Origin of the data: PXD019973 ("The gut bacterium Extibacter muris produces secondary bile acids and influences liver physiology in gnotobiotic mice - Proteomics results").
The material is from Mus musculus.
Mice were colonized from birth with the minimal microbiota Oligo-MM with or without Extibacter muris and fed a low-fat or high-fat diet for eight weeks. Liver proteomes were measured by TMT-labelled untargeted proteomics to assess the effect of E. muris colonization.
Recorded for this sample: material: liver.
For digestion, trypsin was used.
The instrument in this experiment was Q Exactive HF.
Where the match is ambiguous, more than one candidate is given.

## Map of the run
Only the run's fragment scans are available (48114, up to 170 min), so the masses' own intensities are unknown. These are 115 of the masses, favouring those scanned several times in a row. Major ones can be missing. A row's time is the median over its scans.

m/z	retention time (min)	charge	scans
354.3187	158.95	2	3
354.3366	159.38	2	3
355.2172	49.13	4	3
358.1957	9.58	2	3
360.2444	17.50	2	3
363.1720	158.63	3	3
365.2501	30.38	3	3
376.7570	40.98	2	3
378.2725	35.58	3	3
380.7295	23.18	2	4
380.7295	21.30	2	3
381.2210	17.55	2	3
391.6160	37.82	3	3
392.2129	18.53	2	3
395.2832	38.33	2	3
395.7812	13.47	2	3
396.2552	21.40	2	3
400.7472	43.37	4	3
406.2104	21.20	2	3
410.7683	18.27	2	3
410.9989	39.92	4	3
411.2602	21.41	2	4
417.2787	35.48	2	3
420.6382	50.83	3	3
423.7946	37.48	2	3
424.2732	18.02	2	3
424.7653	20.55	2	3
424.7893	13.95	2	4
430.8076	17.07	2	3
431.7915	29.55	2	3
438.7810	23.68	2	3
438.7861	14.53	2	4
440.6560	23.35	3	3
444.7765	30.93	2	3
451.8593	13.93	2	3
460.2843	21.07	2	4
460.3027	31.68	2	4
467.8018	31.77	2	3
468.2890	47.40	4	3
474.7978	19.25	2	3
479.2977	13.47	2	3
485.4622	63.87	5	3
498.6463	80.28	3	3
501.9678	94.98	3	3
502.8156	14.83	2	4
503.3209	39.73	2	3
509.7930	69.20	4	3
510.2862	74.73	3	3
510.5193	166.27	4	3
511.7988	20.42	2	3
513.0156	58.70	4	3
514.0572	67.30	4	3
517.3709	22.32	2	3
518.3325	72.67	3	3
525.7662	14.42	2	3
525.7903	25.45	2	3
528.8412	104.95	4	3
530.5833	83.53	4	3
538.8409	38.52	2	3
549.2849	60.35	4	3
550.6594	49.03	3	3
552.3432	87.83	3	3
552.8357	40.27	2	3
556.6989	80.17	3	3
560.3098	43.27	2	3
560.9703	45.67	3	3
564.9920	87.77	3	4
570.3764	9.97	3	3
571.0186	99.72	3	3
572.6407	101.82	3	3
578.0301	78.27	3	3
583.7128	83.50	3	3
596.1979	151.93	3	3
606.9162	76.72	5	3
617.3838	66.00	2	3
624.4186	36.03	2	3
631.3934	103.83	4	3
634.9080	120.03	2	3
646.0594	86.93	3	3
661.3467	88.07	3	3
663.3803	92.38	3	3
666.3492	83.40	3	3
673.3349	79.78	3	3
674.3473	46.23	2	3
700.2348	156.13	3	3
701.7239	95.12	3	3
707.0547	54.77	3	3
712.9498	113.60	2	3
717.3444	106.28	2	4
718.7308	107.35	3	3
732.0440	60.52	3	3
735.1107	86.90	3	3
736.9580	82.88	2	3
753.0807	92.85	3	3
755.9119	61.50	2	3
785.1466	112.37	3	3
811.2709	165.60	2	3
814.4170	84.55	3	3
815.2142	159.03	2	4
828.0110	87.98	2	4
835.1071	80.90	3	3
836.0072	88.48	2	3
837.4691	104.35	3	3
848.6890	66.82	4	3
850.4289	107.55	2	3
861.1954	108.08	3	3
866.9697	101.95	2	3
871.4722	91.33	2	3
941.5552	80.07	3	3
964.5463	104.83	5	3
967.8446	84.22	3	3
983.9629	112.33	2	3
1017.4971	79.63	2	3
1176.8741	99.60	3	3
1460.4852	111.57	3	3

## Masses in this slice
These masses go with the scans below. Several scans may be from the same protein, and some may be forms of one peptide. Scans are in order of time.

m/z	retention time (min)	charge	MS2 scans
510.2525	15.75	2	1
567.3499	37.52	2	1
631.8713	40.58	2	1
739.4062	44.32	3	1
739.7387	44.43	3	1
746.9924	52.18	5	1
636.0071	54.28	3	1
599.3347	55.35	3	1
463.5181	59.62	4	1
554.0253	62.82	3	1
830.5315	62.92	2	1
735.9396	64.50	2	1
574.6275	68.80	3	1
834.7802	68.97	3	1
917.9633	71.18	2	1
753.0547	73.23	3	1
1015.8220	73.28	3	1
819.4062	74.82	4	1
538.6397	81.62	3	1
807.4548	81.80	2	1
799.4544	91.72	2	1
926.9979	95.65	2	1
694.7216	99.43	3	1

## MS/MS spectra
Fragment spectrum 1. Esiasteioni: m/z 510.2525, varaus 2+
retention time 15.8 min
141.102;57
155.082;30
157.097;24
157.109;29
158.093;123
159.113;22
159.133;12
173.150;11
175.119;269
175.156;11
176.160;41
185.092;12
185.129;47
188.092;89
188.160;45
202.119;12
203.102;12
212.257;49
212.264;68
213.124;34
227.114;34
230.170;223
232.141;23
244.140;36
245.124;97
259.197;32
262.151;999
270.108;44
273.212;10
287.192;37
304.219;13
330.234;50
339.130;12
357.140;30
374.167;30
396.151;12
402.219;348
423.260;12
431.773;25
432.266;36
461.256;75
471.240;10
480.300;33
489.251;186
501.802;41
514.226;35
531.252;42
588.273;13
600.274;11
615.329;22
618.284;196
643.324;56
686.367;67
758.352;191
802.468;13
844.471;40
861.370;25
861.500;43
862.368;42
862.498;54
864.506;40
Ions assigned: {"y1": 175.119, "y2": 262.151, "y5": 531.252, "y6": 618.284, "b1": 287.192, "b2": 402.219, "b3": 489.251, "b5": 643.324, "b6": 758.352, "y1-H2O": 157.109, "y1-NH3": 158.093, "y2-H2O": 244.140, "y2-NH3": 245.124, "y5-NH3": 514.226, "y6-H2O": 600.274, "b3-H2O": 471.240, "a1": 259.197, "a3": 461.256, "a5": 615.329, "internal-PG": 155.082, "internal-SP-CO": 157.097, "internal-SP": 185.092, "internal-PGD": 270.108, "internal-DSPG": 357.140, "cleaved tag": 230.170}
Peptide call: (+229.16)-GDSPGDSR (0.99)

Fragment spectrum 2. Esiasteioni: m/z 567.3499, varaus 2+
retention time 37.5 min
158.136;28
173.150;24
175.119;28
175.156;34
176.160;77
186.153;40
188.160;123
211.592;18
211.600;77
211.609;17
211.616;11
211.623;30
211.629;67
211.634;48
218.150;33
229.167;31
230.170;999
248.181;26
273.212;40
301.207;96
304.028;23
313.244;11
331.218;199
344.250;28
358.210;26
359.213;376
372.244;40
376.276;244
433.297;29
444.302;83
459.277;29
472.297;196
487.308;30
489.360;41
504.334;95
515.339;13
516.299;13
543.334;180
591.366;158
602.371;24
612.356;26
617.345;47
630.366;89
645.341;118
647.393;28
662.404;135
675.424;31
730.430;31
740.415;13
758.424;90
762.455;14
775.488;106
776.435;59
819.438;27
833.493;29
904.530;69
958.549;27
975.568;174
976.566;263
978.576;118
Ions assigned: {"y1": 376.276, "y2": 489.360, "y4": 675.424, "y5": 762.455, "y6": 833.493, "b1": 301.207, "b2": 372.244, "b3": 459.277, "b4": 516.299, "b5": 645.341, "b6": 758.424, "b6-H2O": 740.415, "a1": 273.212, "a2": 344.250, "a5": 617.345, "a6": 730.430, "cleaved tag": 230.170}
Peptide call: (+229.16)-AASGEIK(+229.16) (0.99)

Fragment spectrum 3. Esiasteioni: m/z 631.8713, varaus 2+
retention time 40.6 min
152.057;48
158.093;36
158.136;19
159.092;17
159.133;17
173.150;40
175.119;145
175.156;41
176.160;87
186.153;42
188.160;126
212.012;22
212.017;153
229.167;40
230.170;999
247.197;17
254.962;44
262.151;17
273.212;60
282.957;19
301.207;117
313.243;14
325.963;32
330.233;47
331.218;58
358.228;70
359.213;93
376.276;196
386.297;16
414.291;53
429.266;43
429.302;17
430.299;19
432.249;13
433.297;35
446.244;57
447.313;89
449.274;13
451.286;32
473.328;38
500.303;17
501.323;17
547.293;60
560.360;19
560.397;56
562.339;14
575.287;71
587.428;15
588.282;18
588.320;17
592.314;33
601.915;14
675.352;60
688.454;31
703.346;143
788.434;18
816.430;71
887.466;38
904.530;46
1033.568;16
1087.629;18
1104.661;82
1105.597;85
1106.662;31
Ions assigned: {"y1": 376.276, "y2": 447.313, "y3": 560.397, "y4": 688.454, "y6": 904.530, "b1": 359.213, "b2": 446.244, "b3": 575.287, "b4": 703.346, "b5": 816.430, "b6": 887.466, "y2-H2O": 429.302, "a1": 331.218, "a3": 547.293, "a4": 675.352, "a5": 788.434, "cleaved tag": 230.170}
Peptide call: (+229.16)-ESEQLAK(+229.16) (0.99)

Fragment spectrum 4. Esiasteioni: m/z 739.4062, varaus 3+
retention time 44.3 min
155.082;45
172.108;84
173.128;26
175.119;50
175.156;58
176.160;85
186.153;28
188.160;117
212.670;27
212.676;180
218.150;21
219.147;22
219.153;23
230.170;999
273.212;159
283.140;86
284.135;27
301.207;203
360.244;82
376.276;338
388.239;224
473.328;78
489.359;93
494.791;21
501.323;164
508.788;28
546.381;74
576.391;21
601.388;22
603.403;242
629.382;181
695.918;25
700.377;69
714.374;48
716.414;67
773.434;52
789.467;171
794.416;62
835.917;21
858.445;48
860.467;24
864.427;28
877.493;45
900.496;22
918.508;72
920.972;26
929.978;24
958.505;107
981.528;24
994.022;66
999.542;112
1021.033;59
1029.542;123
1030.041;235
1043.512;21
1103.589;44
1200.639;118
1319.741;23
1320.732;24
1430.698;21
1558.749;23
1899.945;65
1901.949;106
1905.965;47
Ions assigned: {"y1": 376.276, "y2": 489.359, "y3": 546.381, "y4": 603.403, "y6": 789.467, "y7": 918.508, "y9": 1103.589, "y10": 1200.639, "y14++": 794.416, "y15++": 858.445, "y17++": 958.505, "b1": 301.207, "b2": 388.239, "b3": 501.323, "b4": 629.382, "b5": 716.414, "b6": 773.434, "b7": 860.467, "b8++": 508.788, "b12++": 714.374, "b15++": 835.917, "b16++": 864.427, "b17++": 920.972, "y7-H2O": 900.496, "y8-NH3": 1029.542, "b8-NH3": 999.542, "a1": 273.212, "a2": 360.244, "a3": 473.328, "a4": 601.388, "internal-PG": 155.082, "internal-PGQ": 283.140, "cleaved tag": 230.170}
Peptide call: (+229.16)-ASLQSGSRPGQEGEGGLK(+229.16) (0.99)

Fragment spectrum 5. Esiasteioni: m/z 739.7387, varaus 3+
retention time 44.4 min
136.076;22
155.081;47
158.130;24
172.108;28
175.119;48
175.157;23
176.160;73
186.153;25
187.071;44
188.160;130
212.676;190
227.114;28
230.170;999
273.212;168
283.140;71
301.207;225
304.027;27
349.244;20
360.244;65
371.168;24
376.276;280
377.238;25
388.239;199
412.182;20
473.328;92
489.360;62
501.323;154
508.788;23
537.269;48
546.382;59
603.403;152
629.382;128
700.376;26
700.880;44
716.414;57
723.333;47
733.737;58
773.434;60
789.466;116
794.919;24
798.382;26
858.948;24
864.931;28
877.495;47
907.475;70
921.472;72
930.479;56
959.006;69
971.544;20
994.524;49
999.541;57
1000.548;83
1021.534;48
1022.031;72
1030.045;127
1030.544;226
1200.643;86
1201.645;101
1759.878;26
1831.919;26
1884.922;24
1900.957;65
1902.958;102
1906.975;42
Ions assigned: {"y1": 376.276, "y2": 489.360, "y3": 546.382, "y4": 603.403, "y6": 789.466, "y10": 1200.643, "b1": 301.207, "b2": 388.239, "b3": 501.323, "b4": 629.382, "b5": 716.414, "b6": 773.434, "b8++": 508.788, "b8-NH3": 999.541, "a1": 273.212, "a2": 360.244, "a3": 473.328, "p-NH3+++": 733.737, "internal-PGQ": 283.140, "internal-PGQE": 412.182, "cleaved tag": 230.170, "b8-NH3 isotope": 1000.548, "y10 isotope": 1201.645}
Peptide call: (+229.16)-ASLQSGSRPGQEGEGGLK(+229.16) with an M+1 precursor (0.80); (+229.16)-ASLQSGSRPGQ(+0.98)EGEGGLK(+229.16) (0.10)

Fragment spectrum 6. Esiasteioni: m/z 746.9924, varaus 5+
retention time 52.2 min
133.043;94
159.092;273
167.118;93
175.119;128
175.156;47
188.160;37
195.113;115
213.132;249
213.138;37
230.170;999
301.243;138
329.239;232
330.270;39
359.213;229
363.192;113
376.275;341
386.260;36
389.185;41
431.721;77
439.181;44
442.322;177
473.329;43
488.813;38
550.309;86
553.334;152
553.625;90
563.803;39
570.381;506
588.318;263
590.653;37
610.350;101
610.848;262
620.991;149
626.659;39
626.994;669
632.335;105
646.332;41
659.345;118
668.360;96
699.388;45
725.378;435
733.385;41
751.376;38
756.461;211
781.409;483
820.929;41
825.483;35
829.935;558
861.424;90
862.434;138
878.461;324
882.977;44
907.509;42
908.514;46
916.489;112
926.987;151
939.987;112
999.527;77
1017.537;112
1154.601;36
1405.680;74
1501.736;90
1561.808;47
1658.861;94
Ions assigned: {"y1": 376.275, "y4++": 488.813, "y5++": 553.334, "y6++": 610.848, "y7++": 668.360, "y9": 1561.808, "y9++": 781.409, "y10": 1658.861, "y10++": 829.935, "y10+++": 553.625, "y11++": 878.461, "y12++": 926.987, "b1": 329.239, "b2": 442.322, "b3": 570.381, "b4": 756.461, "b5": 916.489, "b6": 1017.537, "b7": 1154.601, "b8++": 646.332, "b9+++": 550.309, "b11++": 939.987, "b11+++": 626.994, "b12+++": 659.345, "y10-H2O++": 820.929, "b6-H2O": 999.527, "a1": 301.243, "internal-PP-CO": 167.118, "internal-PP": 195.113, "internal-PPED": 439.181, "internal-K(+229.16)DD": 588.318, "internal-HK(+229.16)D": 610.350, "internal-HK(+229.16)DD": 725.378, "imm. C(cam)": 133.043, "imm. W": 159.092, "cleaved tag": 230.170}
Peptide call: (+229.16)-VIQWC(+57.02)THHK(+229.16)DDPPPPEDDENK(+229.16)EK(+229.16) (0.99)

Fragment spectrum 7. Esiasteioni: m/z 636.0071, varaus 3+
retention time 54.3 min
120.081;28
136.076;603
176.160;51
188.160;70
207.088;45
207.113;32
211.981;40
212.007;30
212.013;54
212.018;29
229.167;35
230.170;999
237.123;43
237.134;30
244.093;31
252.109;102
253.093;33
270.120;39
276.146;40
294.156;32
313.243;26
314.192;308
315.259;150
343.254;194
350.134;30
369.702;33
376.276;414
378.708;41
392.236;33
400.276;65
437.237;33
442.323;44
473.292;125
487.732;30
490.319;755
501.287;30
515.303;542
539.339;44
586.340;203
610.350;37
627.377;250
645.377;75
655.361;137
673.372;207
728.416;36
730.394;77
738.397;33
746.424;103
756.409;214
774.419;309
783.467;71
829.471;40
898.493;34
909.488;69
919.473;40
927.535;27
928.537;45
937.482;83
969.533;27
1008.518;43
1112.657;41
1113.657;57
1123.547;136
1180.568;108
Ions assigned: {"y1": 376.276, "y2": 490.319, "y3": 627.377, "y3++": 314.192, "y5": 783.467, "y5++": 392.236, "y6": 898.493, "y7": 969.533, "b1": 343.254, "b2": 400.276, "b3": 515.303, "b4": 586.340, "b5": 673.372, "b6": 774.419, "b7": 937.482, "b8": 1008.518, "b9": 1123.547, "b10": 1180.568, "y2-NH3": 473.292, "y3-NH3": 610.350, "b5-H2O": 655.361, "b6-H2O": 756.409, "b7-H2O": 919.473, "a1": 315.259, "a5": 645.377, "a6": 746.424, "a7": 909.488, "internal-VH": 237.134, "internal-GDA": 244.093, "internal-HN": 252.109, "internal-GVH": 294.156, "internal-YAD": 350.134, "imm. Y": 136.076, "cleaved tag": 230.170}
Peptide call: (+229.16)-LGDASTYADGVHNK(+229.16) (0.99)

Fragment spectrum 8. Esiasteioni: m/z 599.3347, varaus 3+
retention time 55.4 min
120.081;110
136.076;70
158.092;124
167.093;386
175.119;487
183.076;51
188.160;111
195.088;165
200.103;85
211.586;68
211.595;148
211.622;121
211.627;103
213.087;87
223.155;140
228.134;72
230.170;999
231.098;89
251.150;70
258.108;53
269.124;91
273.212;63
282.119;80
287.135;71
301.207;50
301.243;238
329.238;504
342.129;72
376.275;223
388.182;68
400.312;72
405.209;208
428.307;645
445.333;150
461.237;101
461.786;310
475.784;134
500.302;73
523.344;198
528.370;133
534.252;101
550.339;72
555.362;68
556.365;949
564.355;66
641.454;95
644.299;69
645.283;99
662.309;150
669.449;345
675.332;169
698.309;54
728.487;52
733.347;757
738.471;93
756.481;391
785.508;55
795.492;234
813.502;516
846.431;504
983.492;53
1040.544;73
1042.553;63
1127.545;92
Ions assigned: {"y1": 175.119, "y3": 405.209, "y4": 534.252, "y5": 662.309, "y6": 733.347, "y7": 846.431, "y8": 983.492, "y10": 1127.545, "b1": 329.238, "b2": 428.307, "b3": 556.365, "b4": 669.449, "b5": 756.481, "b6": 813.502, "b7++": 475.784, "y1-NH3": 158.092, "y2-NH3": 287.135, "y3-NH3": 388.182, "y5-H2O": 644.299, "y5-NH3": 645.283, "b5-H2O": 738.471, "b6-H2O": 795.492, "a1": 301.243, "a2": 400.312, "a3": 528.370, "a4": 641.454, "a5": 728.487, "a6": 785.508, "internal-GH-CO": 167.093, "internal-GH": 195.088, "internal-AQ": 200.103, "internal-ET-H2O": 213.087, "internal-HL-CO": 223.155, "internal-VQ": 228.134, "internal-ET": 231.098, "internal-HL": 251.150, "internal-QE": 258.108, "internal-SGH": 282.119, "cleaved tag": 230.170}
Peptide call: (+229.16)-VVQLSGHLAQETER (0.99)

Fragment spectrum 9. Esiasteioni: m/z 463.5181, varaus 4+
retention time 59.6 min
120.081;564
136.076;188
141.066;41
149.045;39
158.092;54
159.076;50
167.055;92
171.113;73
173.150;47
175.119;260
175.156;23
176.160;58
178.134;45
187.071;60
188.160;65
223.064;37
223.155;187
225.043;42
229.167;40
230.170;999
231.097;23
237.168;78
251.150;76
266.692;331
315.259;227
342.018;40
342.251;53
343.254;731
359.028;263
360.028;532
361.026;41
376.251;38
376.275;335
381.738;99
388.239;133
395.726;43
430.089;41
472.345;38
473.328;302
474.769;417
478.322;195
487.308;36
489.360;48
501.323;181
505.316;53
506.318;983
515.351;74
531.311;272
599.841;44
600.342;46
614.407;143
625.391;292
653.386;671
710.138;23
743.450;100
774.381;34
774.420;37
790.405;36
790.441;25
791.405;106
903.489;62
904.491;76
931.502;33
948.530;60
Ions assigned: {"y1": 175.119, "y2++": 266.692, "y4++": 381.738, "y6": 948.530, "y6++": 474.769, "y7++": 531.311, "y8++": 599.841, "b1": 343.254, "b2": 506.318, "b3": 653.386, "b4": 790.441, "b4++": 395.726, "y1-NH3": 158.092, "y2-NH3": 515.351, "y6-NH3": 931.502, "a1": 315.259, "a2": 478.322, "a3": 625.391, "internal-GE-CO": 159.076, "internal-IG": 171.113, "internal-GE": 187.071, "internal-HI-CO": 223.155, "internal-ET": 231.097, "internal-HI": 251.150, "internal-EK(+229.16)": 487.308, "imm. F": 120.081, "imm. Y": 136.076, "cleaved tag": 230.170, "y8++ isotope": 600.342}
Peptide call: (+229.16)-LYFHIGETEK(+229.16)R (0.99)

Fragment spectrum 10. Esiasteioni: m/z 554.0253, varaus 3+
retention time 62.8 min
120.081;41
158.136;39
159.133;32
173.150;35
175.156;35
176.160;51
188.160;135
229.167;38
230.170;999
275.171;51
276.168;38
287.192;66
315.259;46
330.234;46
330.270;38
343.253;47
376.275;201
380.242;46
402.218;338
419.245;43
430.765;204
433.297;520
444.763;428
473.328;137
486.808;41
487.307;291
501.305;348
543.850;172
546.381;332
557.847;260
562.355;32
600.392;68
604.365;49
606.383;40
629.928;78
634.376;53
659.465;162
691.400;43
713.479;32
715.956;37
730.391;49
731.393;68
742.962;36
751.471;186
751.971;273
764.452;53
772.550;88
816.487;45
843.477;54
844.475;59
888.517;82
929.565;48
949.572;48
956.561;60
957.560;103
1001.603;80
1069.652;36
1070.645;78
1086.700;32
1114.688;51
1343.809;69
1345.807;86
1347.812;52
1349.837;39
Ions assigned: {"y1": 376.275, "y2": 433.297, "y3": 546.381, "y4": 659.465, "y4++": 330.234, "y5": 772.550, "y7++": 629.928, "b1": 287.192, "b2": 402.218, "b3++": 380.242, "b4": 888.517, "b4++": 444.763, "b5": 1001.603, "b5++": 501.305, "b6": 1114.688, "b6++": 557.847, "internal-K(+229.16)E": 487.307, "internal-K(+229.16)EL": 600.392, "internal-K(+229.16)ELL": 713.479, "cleaved tag": 230.170}
Peptide call: (+229.16)-GDK(+229.16)ELLIGK(+229.16) (0.99)

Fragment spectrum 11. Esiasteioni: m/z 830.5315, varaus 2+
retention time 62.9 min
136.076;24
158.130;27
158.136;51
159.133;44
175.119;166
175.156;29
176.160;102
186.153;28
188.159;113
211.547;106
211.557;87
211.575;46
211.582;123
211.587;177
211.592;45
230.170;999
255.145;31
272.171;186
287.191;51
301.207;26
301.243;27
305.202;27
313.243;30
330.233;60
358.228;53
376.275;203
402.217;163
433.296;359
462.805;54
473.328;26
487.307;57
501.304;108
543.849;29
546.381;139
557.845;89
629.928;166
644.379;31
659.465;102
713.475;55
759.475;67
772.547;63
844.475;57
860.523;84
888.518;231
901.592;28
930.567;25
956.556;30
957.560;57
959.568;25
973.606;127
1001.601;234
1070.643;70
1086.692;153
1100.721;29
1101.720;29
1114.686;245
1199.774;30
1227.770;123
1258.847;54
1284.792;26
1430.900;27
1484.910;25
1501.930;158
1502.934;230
Same neutral mass as scan 10, at another charge and at about the same time. Recurring here: scan 10's b6++, y1, y2, y3, y4, y4++, y5 and y7++.
Ions assigned: {"y1": 376.275, "y2": 433.296, "y3": 546.381, "y4": 659.465, "y4++": 330.233, "y5": 772.547, "y6": 901.592, "y7": 1258.847, "y7++": 629.928, "b1": 287.191, "b2": 402.217, "b3": 759.475, "b4": 888.518, "b5": 1001.601, "b5++": 501.304, "b6": 1114.686, "b6++": 557.845, "b7": 1227.770, "b8": 1284.792, "a4": 860.523, "a5": 973.606, "a6": 1086.692, "a7": 1199.774, "internal-K(+229.16)ELL": 713.475, "cleaved tag": 230.170}
Peptide call: (+229.16)-GDK(+229.16)ELLIGK(+229.16) (0.99)

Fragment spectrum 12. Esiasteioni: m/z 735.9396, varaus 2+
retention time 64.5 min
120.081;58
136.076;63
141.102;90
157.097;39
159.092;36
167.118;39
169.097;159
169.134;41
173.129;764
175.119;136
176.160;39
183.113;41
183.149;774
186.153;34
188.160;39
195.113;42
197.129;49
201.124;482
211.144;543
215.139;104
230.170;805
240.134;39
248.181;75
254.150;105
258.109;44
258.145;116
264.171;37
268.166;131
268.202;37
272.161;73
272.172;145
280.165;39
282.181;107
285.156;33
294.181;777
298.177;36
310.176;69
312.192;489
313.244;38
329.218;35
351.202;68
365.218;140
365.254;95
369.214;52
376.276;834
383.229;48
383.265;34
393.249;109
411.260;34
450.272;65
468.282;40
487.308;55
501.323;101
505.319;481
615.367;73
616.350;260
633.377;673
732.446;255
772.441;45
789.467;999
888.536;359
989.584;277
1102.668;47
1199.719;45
Ions assigned: {"y1": 376.276, "y2": 505.319, "y3": 633.377, "y4": 732.446, "y5": 789.467, "y6": 888.536, "y7": 989.584, "y8": 1102.668, "y9": 1199.719, "b2": 201.124, "b3": 272.161, "b4": 369.214, "y2-H2O": 487.308, "y3-H2O": 615.367, "y3-NH3": 616.350, "y5-NH3": 772.441, "b2-H2O": 183.113, "b3-H2O": 254.150, "b4-H2O": 351.202, "a2": 173.129, "internal-AP-CO": 141.102, "internal-VG": 157.097, "internal-AP": 169.097, "internal-PL-CO": 183.149, "internal-LT-H2O": 197.129, "internal-PL": 211.144, "internal-LT": 215.139, "internal-TVG-H2O": 240.134, "internal-QE": 258.109, "internal-TVG": 258.145, "internal-LAP": 282.181, "internal-GVQ": 285.156, "internal-PLT-H2O": 294.181, "internal-PLT": 312.192, "internal-APLT": 383.229, "internal-PLTV": 411.260, "internal-PLTVG": 468.282, "cleaved tag": 230.170}
Peptide call: SLAPLTVGVQEK(+229.16) (0.99)

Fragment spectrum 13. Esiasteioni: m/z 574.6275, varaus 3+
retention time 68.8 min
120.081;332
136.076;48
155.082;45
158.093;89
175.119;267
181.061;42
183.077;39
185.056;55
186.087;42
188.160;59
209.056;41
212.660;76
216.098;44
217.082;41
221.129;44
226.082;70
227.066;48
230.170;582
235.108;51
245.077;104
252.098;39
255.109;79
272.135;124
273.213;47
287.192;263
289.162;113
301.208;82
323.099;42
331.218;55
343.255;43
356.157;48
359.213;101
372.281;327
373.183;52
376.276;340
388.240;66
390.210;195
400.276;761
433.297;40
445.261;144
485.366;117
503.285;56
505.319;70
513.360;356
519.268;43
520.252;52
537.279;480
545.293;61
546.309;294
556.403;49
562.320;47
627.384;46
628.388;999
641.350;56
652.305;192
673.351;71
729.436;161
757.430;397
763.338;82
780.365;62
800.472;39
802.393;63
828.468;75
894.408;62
Ions assigned: {"y1": 175.119, "y2": 289.162, "y3": 390.210, "y4": 537.279, "y5": 652.305, "y6": 780.365, "y7": 894.408, "b1": 287.192, "b2": 400.276, "b3": 513.360, "b4": 628.388, "b5": 757.430, "b6": 828.468, "y1-NH3": 158.093, "y2-NH3": 272.135, "y3-NH3": 373.183, "y4-H2O": 519.268, "y4-NH3": 520.252, "y6-NH3": 763.338, "a2": 372.281, "a3": 485.366, "a5": 729.436, "a6": 800.472, "internal-AN": 186.087, "internal-TN": 216.098, "internal-DE-CO": 217.082, "internal-DE-H2O": 227.066, "internal-DE": 245.077, "imm. F": 120.081, "cleaved tag": 230.170}
Peptide call: (+229.16)-GLIDEANQDFTNR (0.99)

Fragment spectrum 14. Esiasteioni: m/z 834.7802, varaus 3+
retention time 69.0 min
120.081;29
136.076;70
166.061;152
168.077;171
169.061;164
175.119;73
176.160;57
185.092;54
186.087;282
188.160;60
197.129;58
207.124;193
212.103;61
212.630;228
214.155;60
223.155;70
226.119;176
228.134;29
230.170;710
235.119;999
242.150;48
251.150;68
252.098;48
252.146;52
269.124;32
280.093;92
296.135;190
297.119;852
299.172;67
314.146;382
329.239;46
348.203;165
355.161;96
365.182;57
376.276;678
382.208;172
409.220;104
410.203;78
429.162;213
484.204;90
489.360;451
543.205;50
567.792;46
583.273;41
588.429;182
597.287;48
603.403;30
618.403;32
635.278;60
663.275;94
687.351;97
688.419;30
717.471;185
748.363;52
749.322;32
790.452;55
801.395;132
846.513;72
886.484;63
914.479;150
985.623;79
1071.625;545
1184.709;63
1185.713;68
Ions assigned: {"y1": 376.276, "y2": 489.360, "y3": 603.403, "y7": 985.623, "b4": 687.351, "b5": 801.395, "b6": 914.479, "b8-H2O++": 567.792, "a6": 886.484, "cleaved tag": 230.170}
Peptide call: (+229.16)-ENVDNLHTSMM(+15.99)PLATNLK(+229.16) (0.45); (+229.16)-ENVDNLHTSM(+15.99)MPLATNLK(+229.16) (0.40)

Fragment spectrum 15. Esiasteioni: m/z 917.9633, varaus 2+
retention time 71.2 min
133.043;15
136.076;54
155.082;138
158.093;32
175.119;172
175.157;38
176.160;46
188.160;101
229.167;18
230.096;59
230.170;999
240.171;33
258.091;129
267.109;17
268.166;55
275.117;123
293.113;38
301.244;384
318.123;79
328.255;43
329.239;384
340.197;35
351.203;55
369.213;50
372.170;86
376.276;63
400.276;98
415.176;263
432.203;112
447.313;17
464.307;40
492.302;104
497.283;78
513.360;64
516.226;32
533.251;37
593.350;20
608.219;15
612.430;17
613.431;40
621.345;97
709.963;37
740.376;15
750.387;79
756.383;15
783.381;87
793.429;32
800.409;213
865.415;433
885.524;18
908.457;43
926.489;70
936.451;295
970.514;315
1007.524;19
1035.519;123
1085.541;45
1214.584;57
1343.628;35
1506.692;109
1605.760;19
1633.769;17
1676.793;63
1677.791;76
Ions assigned: {"y1": 175.119, "y3": 432.203, "y4": 533.251, "y7": 800.409, "y9": 970.514, "y10": 1085.541, "y11": 1214.584, "y12": 1343.628, "y13": 1506.692, "b1": 329.239, "b2": 492.302, "b3": 621.345, "b4": 750.387, "b5": 865.415, "b6": 936.451, "b7": 1035.519, "y1-NH3": 158.093, "y2-NH3": 318.123, "y3-NH3": 415.176, "y4-NH3": 516.226, "y7-NH3": 783.381, "a1": 301.244, "a2": 464.307, "a3": 593.350, "a6": 908.457, "a7": 1007.524, "internal-PG": 155.082, "internal-PC(+57.02)-CO": 230.096, "internal-PC(+57.02)": 258.091, "internal-AVP": 268.166, "internal-YE": 293.113, "internal-PGLT": 369.213, "imm. C(cam)": 133.043, "imm. Y": 136.076, "cleaved tag": 230.170}
Peptide call: (+229.16)-VYEEDAVPGLTPC(+57.02)R (0.99)

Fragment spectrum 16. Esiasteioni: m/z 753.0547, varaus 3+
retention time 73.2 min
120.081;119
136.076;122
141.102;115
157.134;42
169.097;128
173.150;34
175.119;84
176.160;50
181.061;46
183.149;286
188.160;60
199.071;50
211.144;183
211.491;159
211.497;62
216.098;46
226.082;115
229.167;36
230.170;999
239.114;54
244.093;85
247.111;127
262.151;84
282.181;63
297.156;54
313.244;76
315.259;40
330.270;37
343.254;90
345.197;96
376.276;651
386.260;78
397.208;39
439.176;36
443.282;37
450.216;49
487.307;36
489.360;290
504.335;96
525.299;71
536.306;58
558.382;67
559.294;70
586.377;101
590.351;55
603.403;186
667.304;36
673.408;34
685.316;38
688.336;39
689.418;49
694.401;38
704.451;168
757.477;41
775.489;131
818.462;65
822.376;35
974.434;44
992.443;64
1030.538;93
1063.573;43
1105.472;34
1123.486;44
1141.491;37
Ions assigned: {"y1": 376.276, "y2": 489.360, "y3": 603.403, "y4": 704.451, "y5": 775.489, "b2": 244.093, "b6": 685.316, "b7": 822.376, "b10": 1141.491, "y3-NH3": 586.377, "y5-H2O": 757.477, "b2-H2O": 226.082, "b6-H2O": 667.304, "b9-H2O": 992.443, "b10-H2O": 1123.486, "a2": 216.098, "internal-PLA": 282.181, "cleaved tag": 230.170}
Peptide call: ENVDNLHTSMMPLATNLK(+229.16) (0.99)

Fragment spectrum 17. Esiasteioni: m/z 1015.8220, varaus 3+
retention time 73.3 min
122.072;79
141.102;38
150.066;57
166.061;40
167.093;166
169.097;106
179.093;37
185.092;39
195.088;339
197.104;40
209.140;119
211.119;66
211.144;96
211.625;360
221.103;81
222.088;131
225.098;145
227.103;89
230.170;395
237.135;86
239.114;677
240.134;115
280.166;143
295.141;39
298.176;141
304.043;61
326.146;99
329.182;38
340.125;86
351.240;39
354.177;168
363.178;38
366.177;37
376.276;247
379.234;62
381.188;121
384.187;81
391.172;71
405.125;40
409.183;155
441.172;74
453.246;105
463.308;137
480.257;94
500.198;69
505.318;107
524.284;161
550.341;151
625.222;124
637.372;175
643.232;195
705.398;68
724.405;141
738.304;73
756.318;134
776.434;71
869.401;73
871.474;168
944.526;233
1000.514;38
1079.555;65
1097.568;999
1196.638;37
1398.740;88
Ions assigned: {"y1": 376.276, "y2": 463.308, "y3": 550.341, "y4": 637.372, "y5": 724.405, "y6": 871.474, "y7": 1000.514, "y8": 1097.568, "y9": 1196.638, "b2": 239.114, "b3": 326.146, "b4": 441.172, "b6": 643.232, "b7": 756.318, "b8": 869.401, "y8-H2O": 1079.555, "b2-H2O": 221.103, "b6-H2O": 625.222, "b7-H2O": 738.304, "a2": 211.119, "internal-PS": 185.092, "internal-HS-CO": 197.104, "internal-HV-CO": 209.140, "internal-HS": 225.098, "internal-PE": 227.103, "internal-HV": 237.135, "internal-LTN": 329.182, "internal-HSD": 340.125, "internal-SDSD": 405.125, "internal-PSSH": 409.183, "cleaved tag": 230.170}
Peptide call: THSDSDILTNIEDPSSHVPEFSSSSK(+229.16) (0.99)

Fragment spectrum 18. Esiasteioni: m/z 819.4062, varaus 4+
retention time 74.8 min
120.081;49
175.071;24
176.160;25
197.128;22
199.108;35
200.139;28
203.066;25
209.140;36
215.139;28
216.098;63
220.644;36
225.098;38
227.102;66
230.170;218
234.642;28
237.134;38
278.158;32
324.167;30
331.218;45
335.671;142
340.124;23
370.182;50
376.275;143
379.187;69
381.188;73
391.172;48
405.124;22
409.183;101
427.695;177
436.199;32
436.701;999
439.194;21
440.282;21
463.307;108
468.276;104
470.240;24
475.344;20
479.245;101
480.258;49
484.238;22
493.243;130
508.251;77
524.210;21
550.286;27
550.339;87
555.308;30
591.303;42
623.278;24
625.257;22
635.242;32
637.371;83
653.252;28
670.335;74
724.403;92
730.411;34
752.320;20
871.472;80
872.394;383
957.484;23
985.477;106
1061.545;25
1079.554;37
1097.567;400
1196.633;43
Compared with scan 17, this peptide measures about 229.15 Da heavier. Recurring here: that scan's y1, y2, y3, y4, y5, y6, y8 and y9. Moved by the same mass: scan 17's b2 to 468.276, b3 to 555.308, b4 to 670.335, b6 to 872.394, b7 to 985.477.
Ions assigned: {"y1": 376.275, "y2": 463.307, "y3": 550.339, "y4": 637.371, "y5": 724.403, "y6": 871.472, "y8": 1097.567, "y9": 1196.633, "b1": 331.218, "b2": 468.276, "b2++": 234.642, "b3": 555.308, "b3++": 278.158, "b4": 670.335, "b4++": 335.671, "b5++": 379.187, "b6": 872.394, "b6++": 436.701, "b7": 985.477, "b7++": 493.243, "y8-H2O": 1079.554, "b5-H2O++": 370.182, "b6-H2O++": 427.695, "b7-H2O++": 484.238, "b9-H2O++": 591.303, "a2": 440.282, "a7": 957.484, "internal-SS": 175.071, "internal-VP": 197.128, "internal-PE-CO": 199.108, "internal-SD": 203.066, "internal-HV-CO": 209.140, "internal-LT": 215.139, "internal-TN": 216.098, "internal-HS": 225.098, "internal-PE": 227.102, "internal-HV": 237.134, "internal-SHV": 324.167, "internal-HSD": 340.124, "internal-SDSD": 405.124, "internal-PSSH": 409.183, "internal-PSSHV": 508.251, "imm. F": 120.081, "cleaved tag": 230.170}
Peptide call: (+229.16)-THSDSDILTNIEDPSSHVPEFSSSSK(+229.16) (0.99)

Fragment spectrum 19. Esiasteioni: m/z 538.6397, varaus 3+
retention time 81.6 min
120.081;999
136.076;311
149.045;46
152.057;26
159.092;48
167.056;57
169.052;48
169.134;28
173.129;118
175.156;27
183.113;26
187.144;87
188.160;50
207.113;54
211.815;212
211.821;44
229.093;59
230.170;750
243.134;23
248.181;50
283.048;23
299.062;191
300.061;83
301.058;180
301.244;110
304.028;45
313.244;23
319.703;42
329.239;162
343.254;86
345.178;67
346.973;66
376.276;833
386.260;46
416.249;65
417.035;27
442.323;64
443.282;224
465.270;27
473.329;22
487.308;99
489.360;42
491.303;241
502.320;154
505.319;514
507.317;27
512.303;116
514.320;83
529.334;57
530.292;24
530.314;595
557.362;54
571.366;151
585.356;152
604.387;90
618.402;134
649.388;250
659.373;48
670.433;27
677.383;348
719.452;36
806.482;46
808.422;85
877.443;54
Ions assigned: {"y1": 376.276, "y2": 505.319, "y3": 618.402, "y4": 719.452, "y5": 806.482, "b1": 329.239, "b2": 443.282, "b3": 530.314, "b4": 677.383, "b5": 808.422, "y2-H2O": 487.308, "b3-H2O": 512.303, "b4-H2O": 659.373, "b6-H2O": 877.443, "a1": 301.244, "a3": 502.320, "a4": 649.388, "internal-LE": 243.134, "imm. F": 120.081, "cleaved tag": 230.170}
Peptide call: (+229.16)-VNSFMSTLEK(+229.16) (0.99)

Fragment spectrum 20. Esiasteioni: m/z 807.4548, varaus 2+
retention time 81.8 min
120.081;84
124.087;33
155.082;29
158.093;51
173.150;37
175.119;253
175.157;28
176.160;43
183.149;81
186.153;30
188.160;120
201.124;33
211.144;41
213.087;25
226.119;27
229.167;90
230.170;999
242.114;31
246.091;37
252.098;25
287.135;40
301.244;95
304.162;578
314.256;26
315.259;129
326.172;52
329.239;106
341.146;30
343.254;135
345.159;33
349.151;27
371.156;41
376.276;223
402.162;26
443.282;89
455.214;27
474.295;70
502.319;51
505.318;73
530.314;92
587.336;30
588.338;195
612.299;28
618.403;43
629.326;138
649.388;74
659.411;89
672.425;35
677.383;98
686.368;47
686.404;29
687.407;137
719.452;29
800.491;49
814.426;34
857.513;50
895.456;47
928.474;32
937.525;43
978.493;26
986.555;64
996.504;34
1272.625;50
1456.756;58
Same neutral mass as scan 19, at another charge and at about the same time. Recurring here: scan 19's b1, b2, b3, b4, y1, y2, y3 and y4.
Ions assigned: {"y1": 376.276, "y2": 505.318, "y3": 618.403, "y4": 719.452, "y6": 937.525, "b1": 329.239, "b2": 443.282, "b3": 530.314, "b4": 677.383, "b6": 895.456, "b7": 996.504, "b7-H2O": 978.493, "a1": 301.244, "a3": 502.319, "a4": 649.388, "internal-NSF": 349.151, "imm. F": 120.081, "cleaved tag": 230.170}
Peptide call: (+229.16)-VNSFMSTLEK(+229.16) (0.99)
Likely co-fragmented peptide: (+229.16)-IMNVIGEPIDER [z=2] - y1 175.119, y2 304.162, b2 474.295, b3 588.338, y5 629.326, b4 687.407, b5 800.491, b6 857.513, y8 928.474, b7 986.555, y11 1272.625

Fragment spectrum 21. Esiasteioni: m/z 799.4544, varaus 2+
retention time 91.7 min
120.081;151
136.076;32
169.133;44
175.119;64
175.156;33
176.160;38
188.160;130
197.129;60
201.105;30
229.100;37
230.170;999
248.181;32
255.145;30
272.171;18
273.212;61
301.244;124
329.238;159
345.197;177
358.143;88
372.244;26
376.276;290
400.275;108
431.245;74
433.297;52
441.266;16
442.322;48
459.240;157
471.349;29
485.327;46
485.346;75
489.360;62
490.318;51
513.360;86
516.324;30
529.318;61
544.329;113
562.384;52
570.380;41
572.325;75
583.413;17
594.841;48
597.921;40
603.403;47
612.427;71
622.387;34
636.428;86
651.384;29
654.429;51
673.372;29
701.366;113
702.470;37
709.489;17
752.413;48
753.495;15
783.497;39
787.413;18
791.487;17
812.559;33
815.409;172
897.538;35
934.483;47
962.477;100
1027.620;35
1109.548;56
Ions assigned: {"y1": 376.276, "y2": 489.360, "y3": 636.428, "y4": 783.497, "y5": 897.538, "b1": 345.197, "b2": 459.240, "b3": 572.325, "b4": 701.366, "b5": 815.409, "b6": 962.477, "b7": 1109.548, "y2-H2O": 471.349, "a2": 431.245, "a3": 544.329, "a4": 673.372, "a5": 787.413, "a6": 934.483, "imm. F": 120.081, "cleaved tag": 230.170}
Peptide call: (+229.16)-DNLENFFIK(+229.16) (0.99)
Likely co-fragmented peptide: (+229.16)-VAIVK(+229.16)PGVPMEIVLNK(+229.16) [z=3] - b2 400.275, y2 490.318, b3 513.360, y3 603.403, b4 612.427, y4 702.470

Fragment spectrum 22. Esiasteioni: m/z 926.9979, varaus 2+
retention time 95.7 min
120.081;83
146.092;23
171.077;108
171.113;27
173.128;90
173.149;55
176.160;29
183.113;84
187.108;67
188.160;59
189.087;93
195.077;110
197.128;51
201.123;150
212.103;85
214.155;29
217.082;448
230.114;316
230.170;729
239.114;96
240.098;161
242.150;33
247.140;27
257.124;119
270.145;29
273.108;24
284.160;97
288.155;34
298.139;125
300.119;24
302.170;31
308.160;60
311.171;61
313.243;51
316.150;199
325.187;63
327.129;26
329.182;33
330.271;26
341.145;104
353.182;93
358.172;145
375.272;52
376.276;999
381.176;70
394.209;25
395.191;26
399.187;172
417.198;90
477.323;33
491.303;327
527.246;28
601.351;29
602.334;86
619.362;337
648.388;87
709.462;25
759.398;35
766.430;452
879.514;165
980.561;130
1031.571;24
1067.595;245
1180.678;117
Ions assigned: {"y1": 376.276, "y2": 491.303, "y3": 619.362, "y4": 766.430, "y5": 879.514, "y6": 980.561, "y7": 1067.595, "y8": 1180.678, "b2": 217.082, "b3": 316.150, "b4": 417.198, "y3-H2O": 601.351, "y3-NH3": 602.334, "b3-H2O": 298.139, "b4-H2O": 399.187, "b5-H2O": 527.246, "a2": 189.087, "a3": 288.155, "internal-VT-CO": 173.128, "internal-VT-H2O": 183.113, "internal-VT": 201.123, "internal-TQ-H2O": 212.103, "internal-QL-CO": 214.155, "internal-TQ": 230.114, "internal-QL": 242.150, "internal-QQ": 257.124, "internal-LST-H2O": 284.160, "internal-LST": 302.170, "internal-VTQ-H2O": 311.171, "internal-VTQ": 329.182, "internal-TQQ": 358.172, "imm. F": 120.081, "cleaved tag": 230.170}
Peptide call: TDVTQQLSTLFQDK(+229.16) (0.99)

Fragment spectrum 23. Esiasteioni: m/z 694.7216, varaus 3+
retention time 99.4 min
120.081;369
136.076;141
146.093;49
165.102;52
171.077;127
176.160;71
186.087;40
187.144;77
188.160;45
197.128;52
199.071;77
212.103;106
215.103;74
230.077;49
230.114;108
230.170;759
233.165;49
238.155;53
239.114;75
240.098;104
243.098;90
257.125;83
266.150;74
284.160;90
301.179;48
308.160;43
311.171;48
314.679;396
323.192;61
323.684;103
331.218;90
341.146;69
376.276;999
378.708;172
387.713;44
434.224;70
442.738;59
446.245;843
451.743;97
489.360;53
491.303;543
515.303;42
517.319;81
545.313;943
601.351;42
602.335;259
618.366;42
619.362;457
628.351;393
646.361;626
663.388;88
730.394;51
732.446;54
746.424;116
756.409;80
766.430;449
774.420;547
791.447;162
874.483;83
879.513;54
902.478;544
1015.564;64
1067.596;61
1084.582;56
Relative to scan 22, this peptide measures about 229.16 Da heavier. Recurring here: scan 22's y1, y2, y3, y4, y5 and y7. Shifted by that mass: that scan's b2 to 446.245, b3 to 545.313, b4 to 646.361.
Ions assigned: {"y1": 376.276, "y2": 491.303, "y3": 619.362, "y4": 766.430, "y5": 879.513, "y7": 1067.596, "b1": 331.218, "b2": 446.245, "b3": 545.313, "b4": 646.361, "b5": 774.420, "b6": 902.478, "b7": 1015.564, "y3-H2O": 601.351, "y3-NH3": 602.335, "y3-H2O++": 301.179, "b4-H2O": 628.351, "b5-H2O": 756.409, "b8-H2O": 1084.582, "a3": 517.319, "a4": 618.366, "a5": 746.424, "a6": 874.483, "internal-TQ-H2O": 212.103, "internal-DV": 215.103, "internal-TQ": 230.114, "internal-QQ": 257.125, "imm. F": 120.081, "cleaved tag": 230.170}
Peptide call: (+229.16)-TDVTQQLSTLFQDK(+229.16) (0.99)

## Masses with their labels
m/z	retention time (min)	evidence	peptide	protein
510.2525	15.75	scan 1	(+229.16)-GDSPGDSR	Fga
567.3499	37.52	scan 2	(+229.16)-AASGEIK(+229.16)	Idi1
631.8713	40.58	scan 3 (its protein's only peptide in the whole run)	(+229.16)-ESEQLAK(+229.16)	Nup153 (rests on one peptide)
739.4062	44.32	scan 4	(+229.16)-ASLQSGSRPGQEGEGGLK(+229.16)	Hexim1
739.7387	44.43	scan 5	(+229.16)-ASLQSGSRPGQEGEGGLK(+229.16) with an M+1 precursor (uncertain)	Hexim1
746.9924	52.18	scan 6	(+229.16)-VIQWC(+57.02)THHK(+229.16)DDPPPPEDDENK(+229.16)EK(+229.16)	Skp1
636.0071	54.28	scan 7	(+229.16)-LGDASTYADGVHNK(+229.16)	Apoa4
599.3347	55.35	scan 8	(+229.16)-VVQLSGHLAQETER	Apoa4
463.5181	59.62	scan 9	(+229.16)-LYFHIGETEK(+229.16)R	Tmed4
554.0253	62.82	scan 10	(+229.16)-GDK(+229.16)ELLIGK(+229.16)	Fga
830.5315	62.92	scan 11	(+229.16)-GDK(+229.16)ELLIGK(+229.16)	Fga
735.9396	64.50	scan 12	SLAPLTVGVQEK(+229.16)	Apoa4
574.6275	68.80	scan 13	(+229.16)-GLIDEANQDFTNR	Fga
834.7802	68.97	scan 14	(+229.16)-ENVDNLHTSMM(+15.99)PLATNLK(+229.16) (site uncertain)	Apoa4
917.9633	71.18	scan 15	(+229.16)-VYEEDAVPGLTPC(+57.02)R	Uqcrc1
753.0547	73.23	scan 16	ENVDNLHTSMMPLATNLK(+229.16)	Apoa4
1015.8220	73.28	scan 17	THSDSDILTNIEDPSSHVPEFSSSSK(+229.16)	Fga
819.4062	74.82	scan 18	(+229.16)-THSDSDILTNIEDPSSHVPEFSSSSK(+229.16)	Fga
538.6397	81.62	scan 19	(+229.16)-VNSFMSTLEK(+229.16)	Apoa4
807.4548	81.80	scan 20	(+229.16)-VNSFMSTLEK(+229.16)	Apoa4
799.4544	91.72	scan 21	(+229.16)-DNLENFFIK(+229.16)	Ugt2b17
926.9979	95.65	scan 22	TDVTQQLSTLFQDK(+229.16)	Apoa4
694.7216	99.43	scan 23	(+229.16)-TDVTQQLSTLFQDK(+229.16)	Apoa4

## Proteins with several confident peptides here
- Scans 1, 10, 11, 13, 17 and 18: 4 peptides of Fibrinogen alpha chain (Fga, E9PV24). These scans cover residues 73-85, 273-280, 385-393 and 486-511 of its 789 residues.
- Scans 7, 8, 12, 14, 16, 19, 20, 22 and 23: 6 peptides of Apolipoprotein A-IV (Apoa4, P06728). These scans cover residues 52-79, 84-97, 170-187, 222-233 and 351-360 of its 395 residues.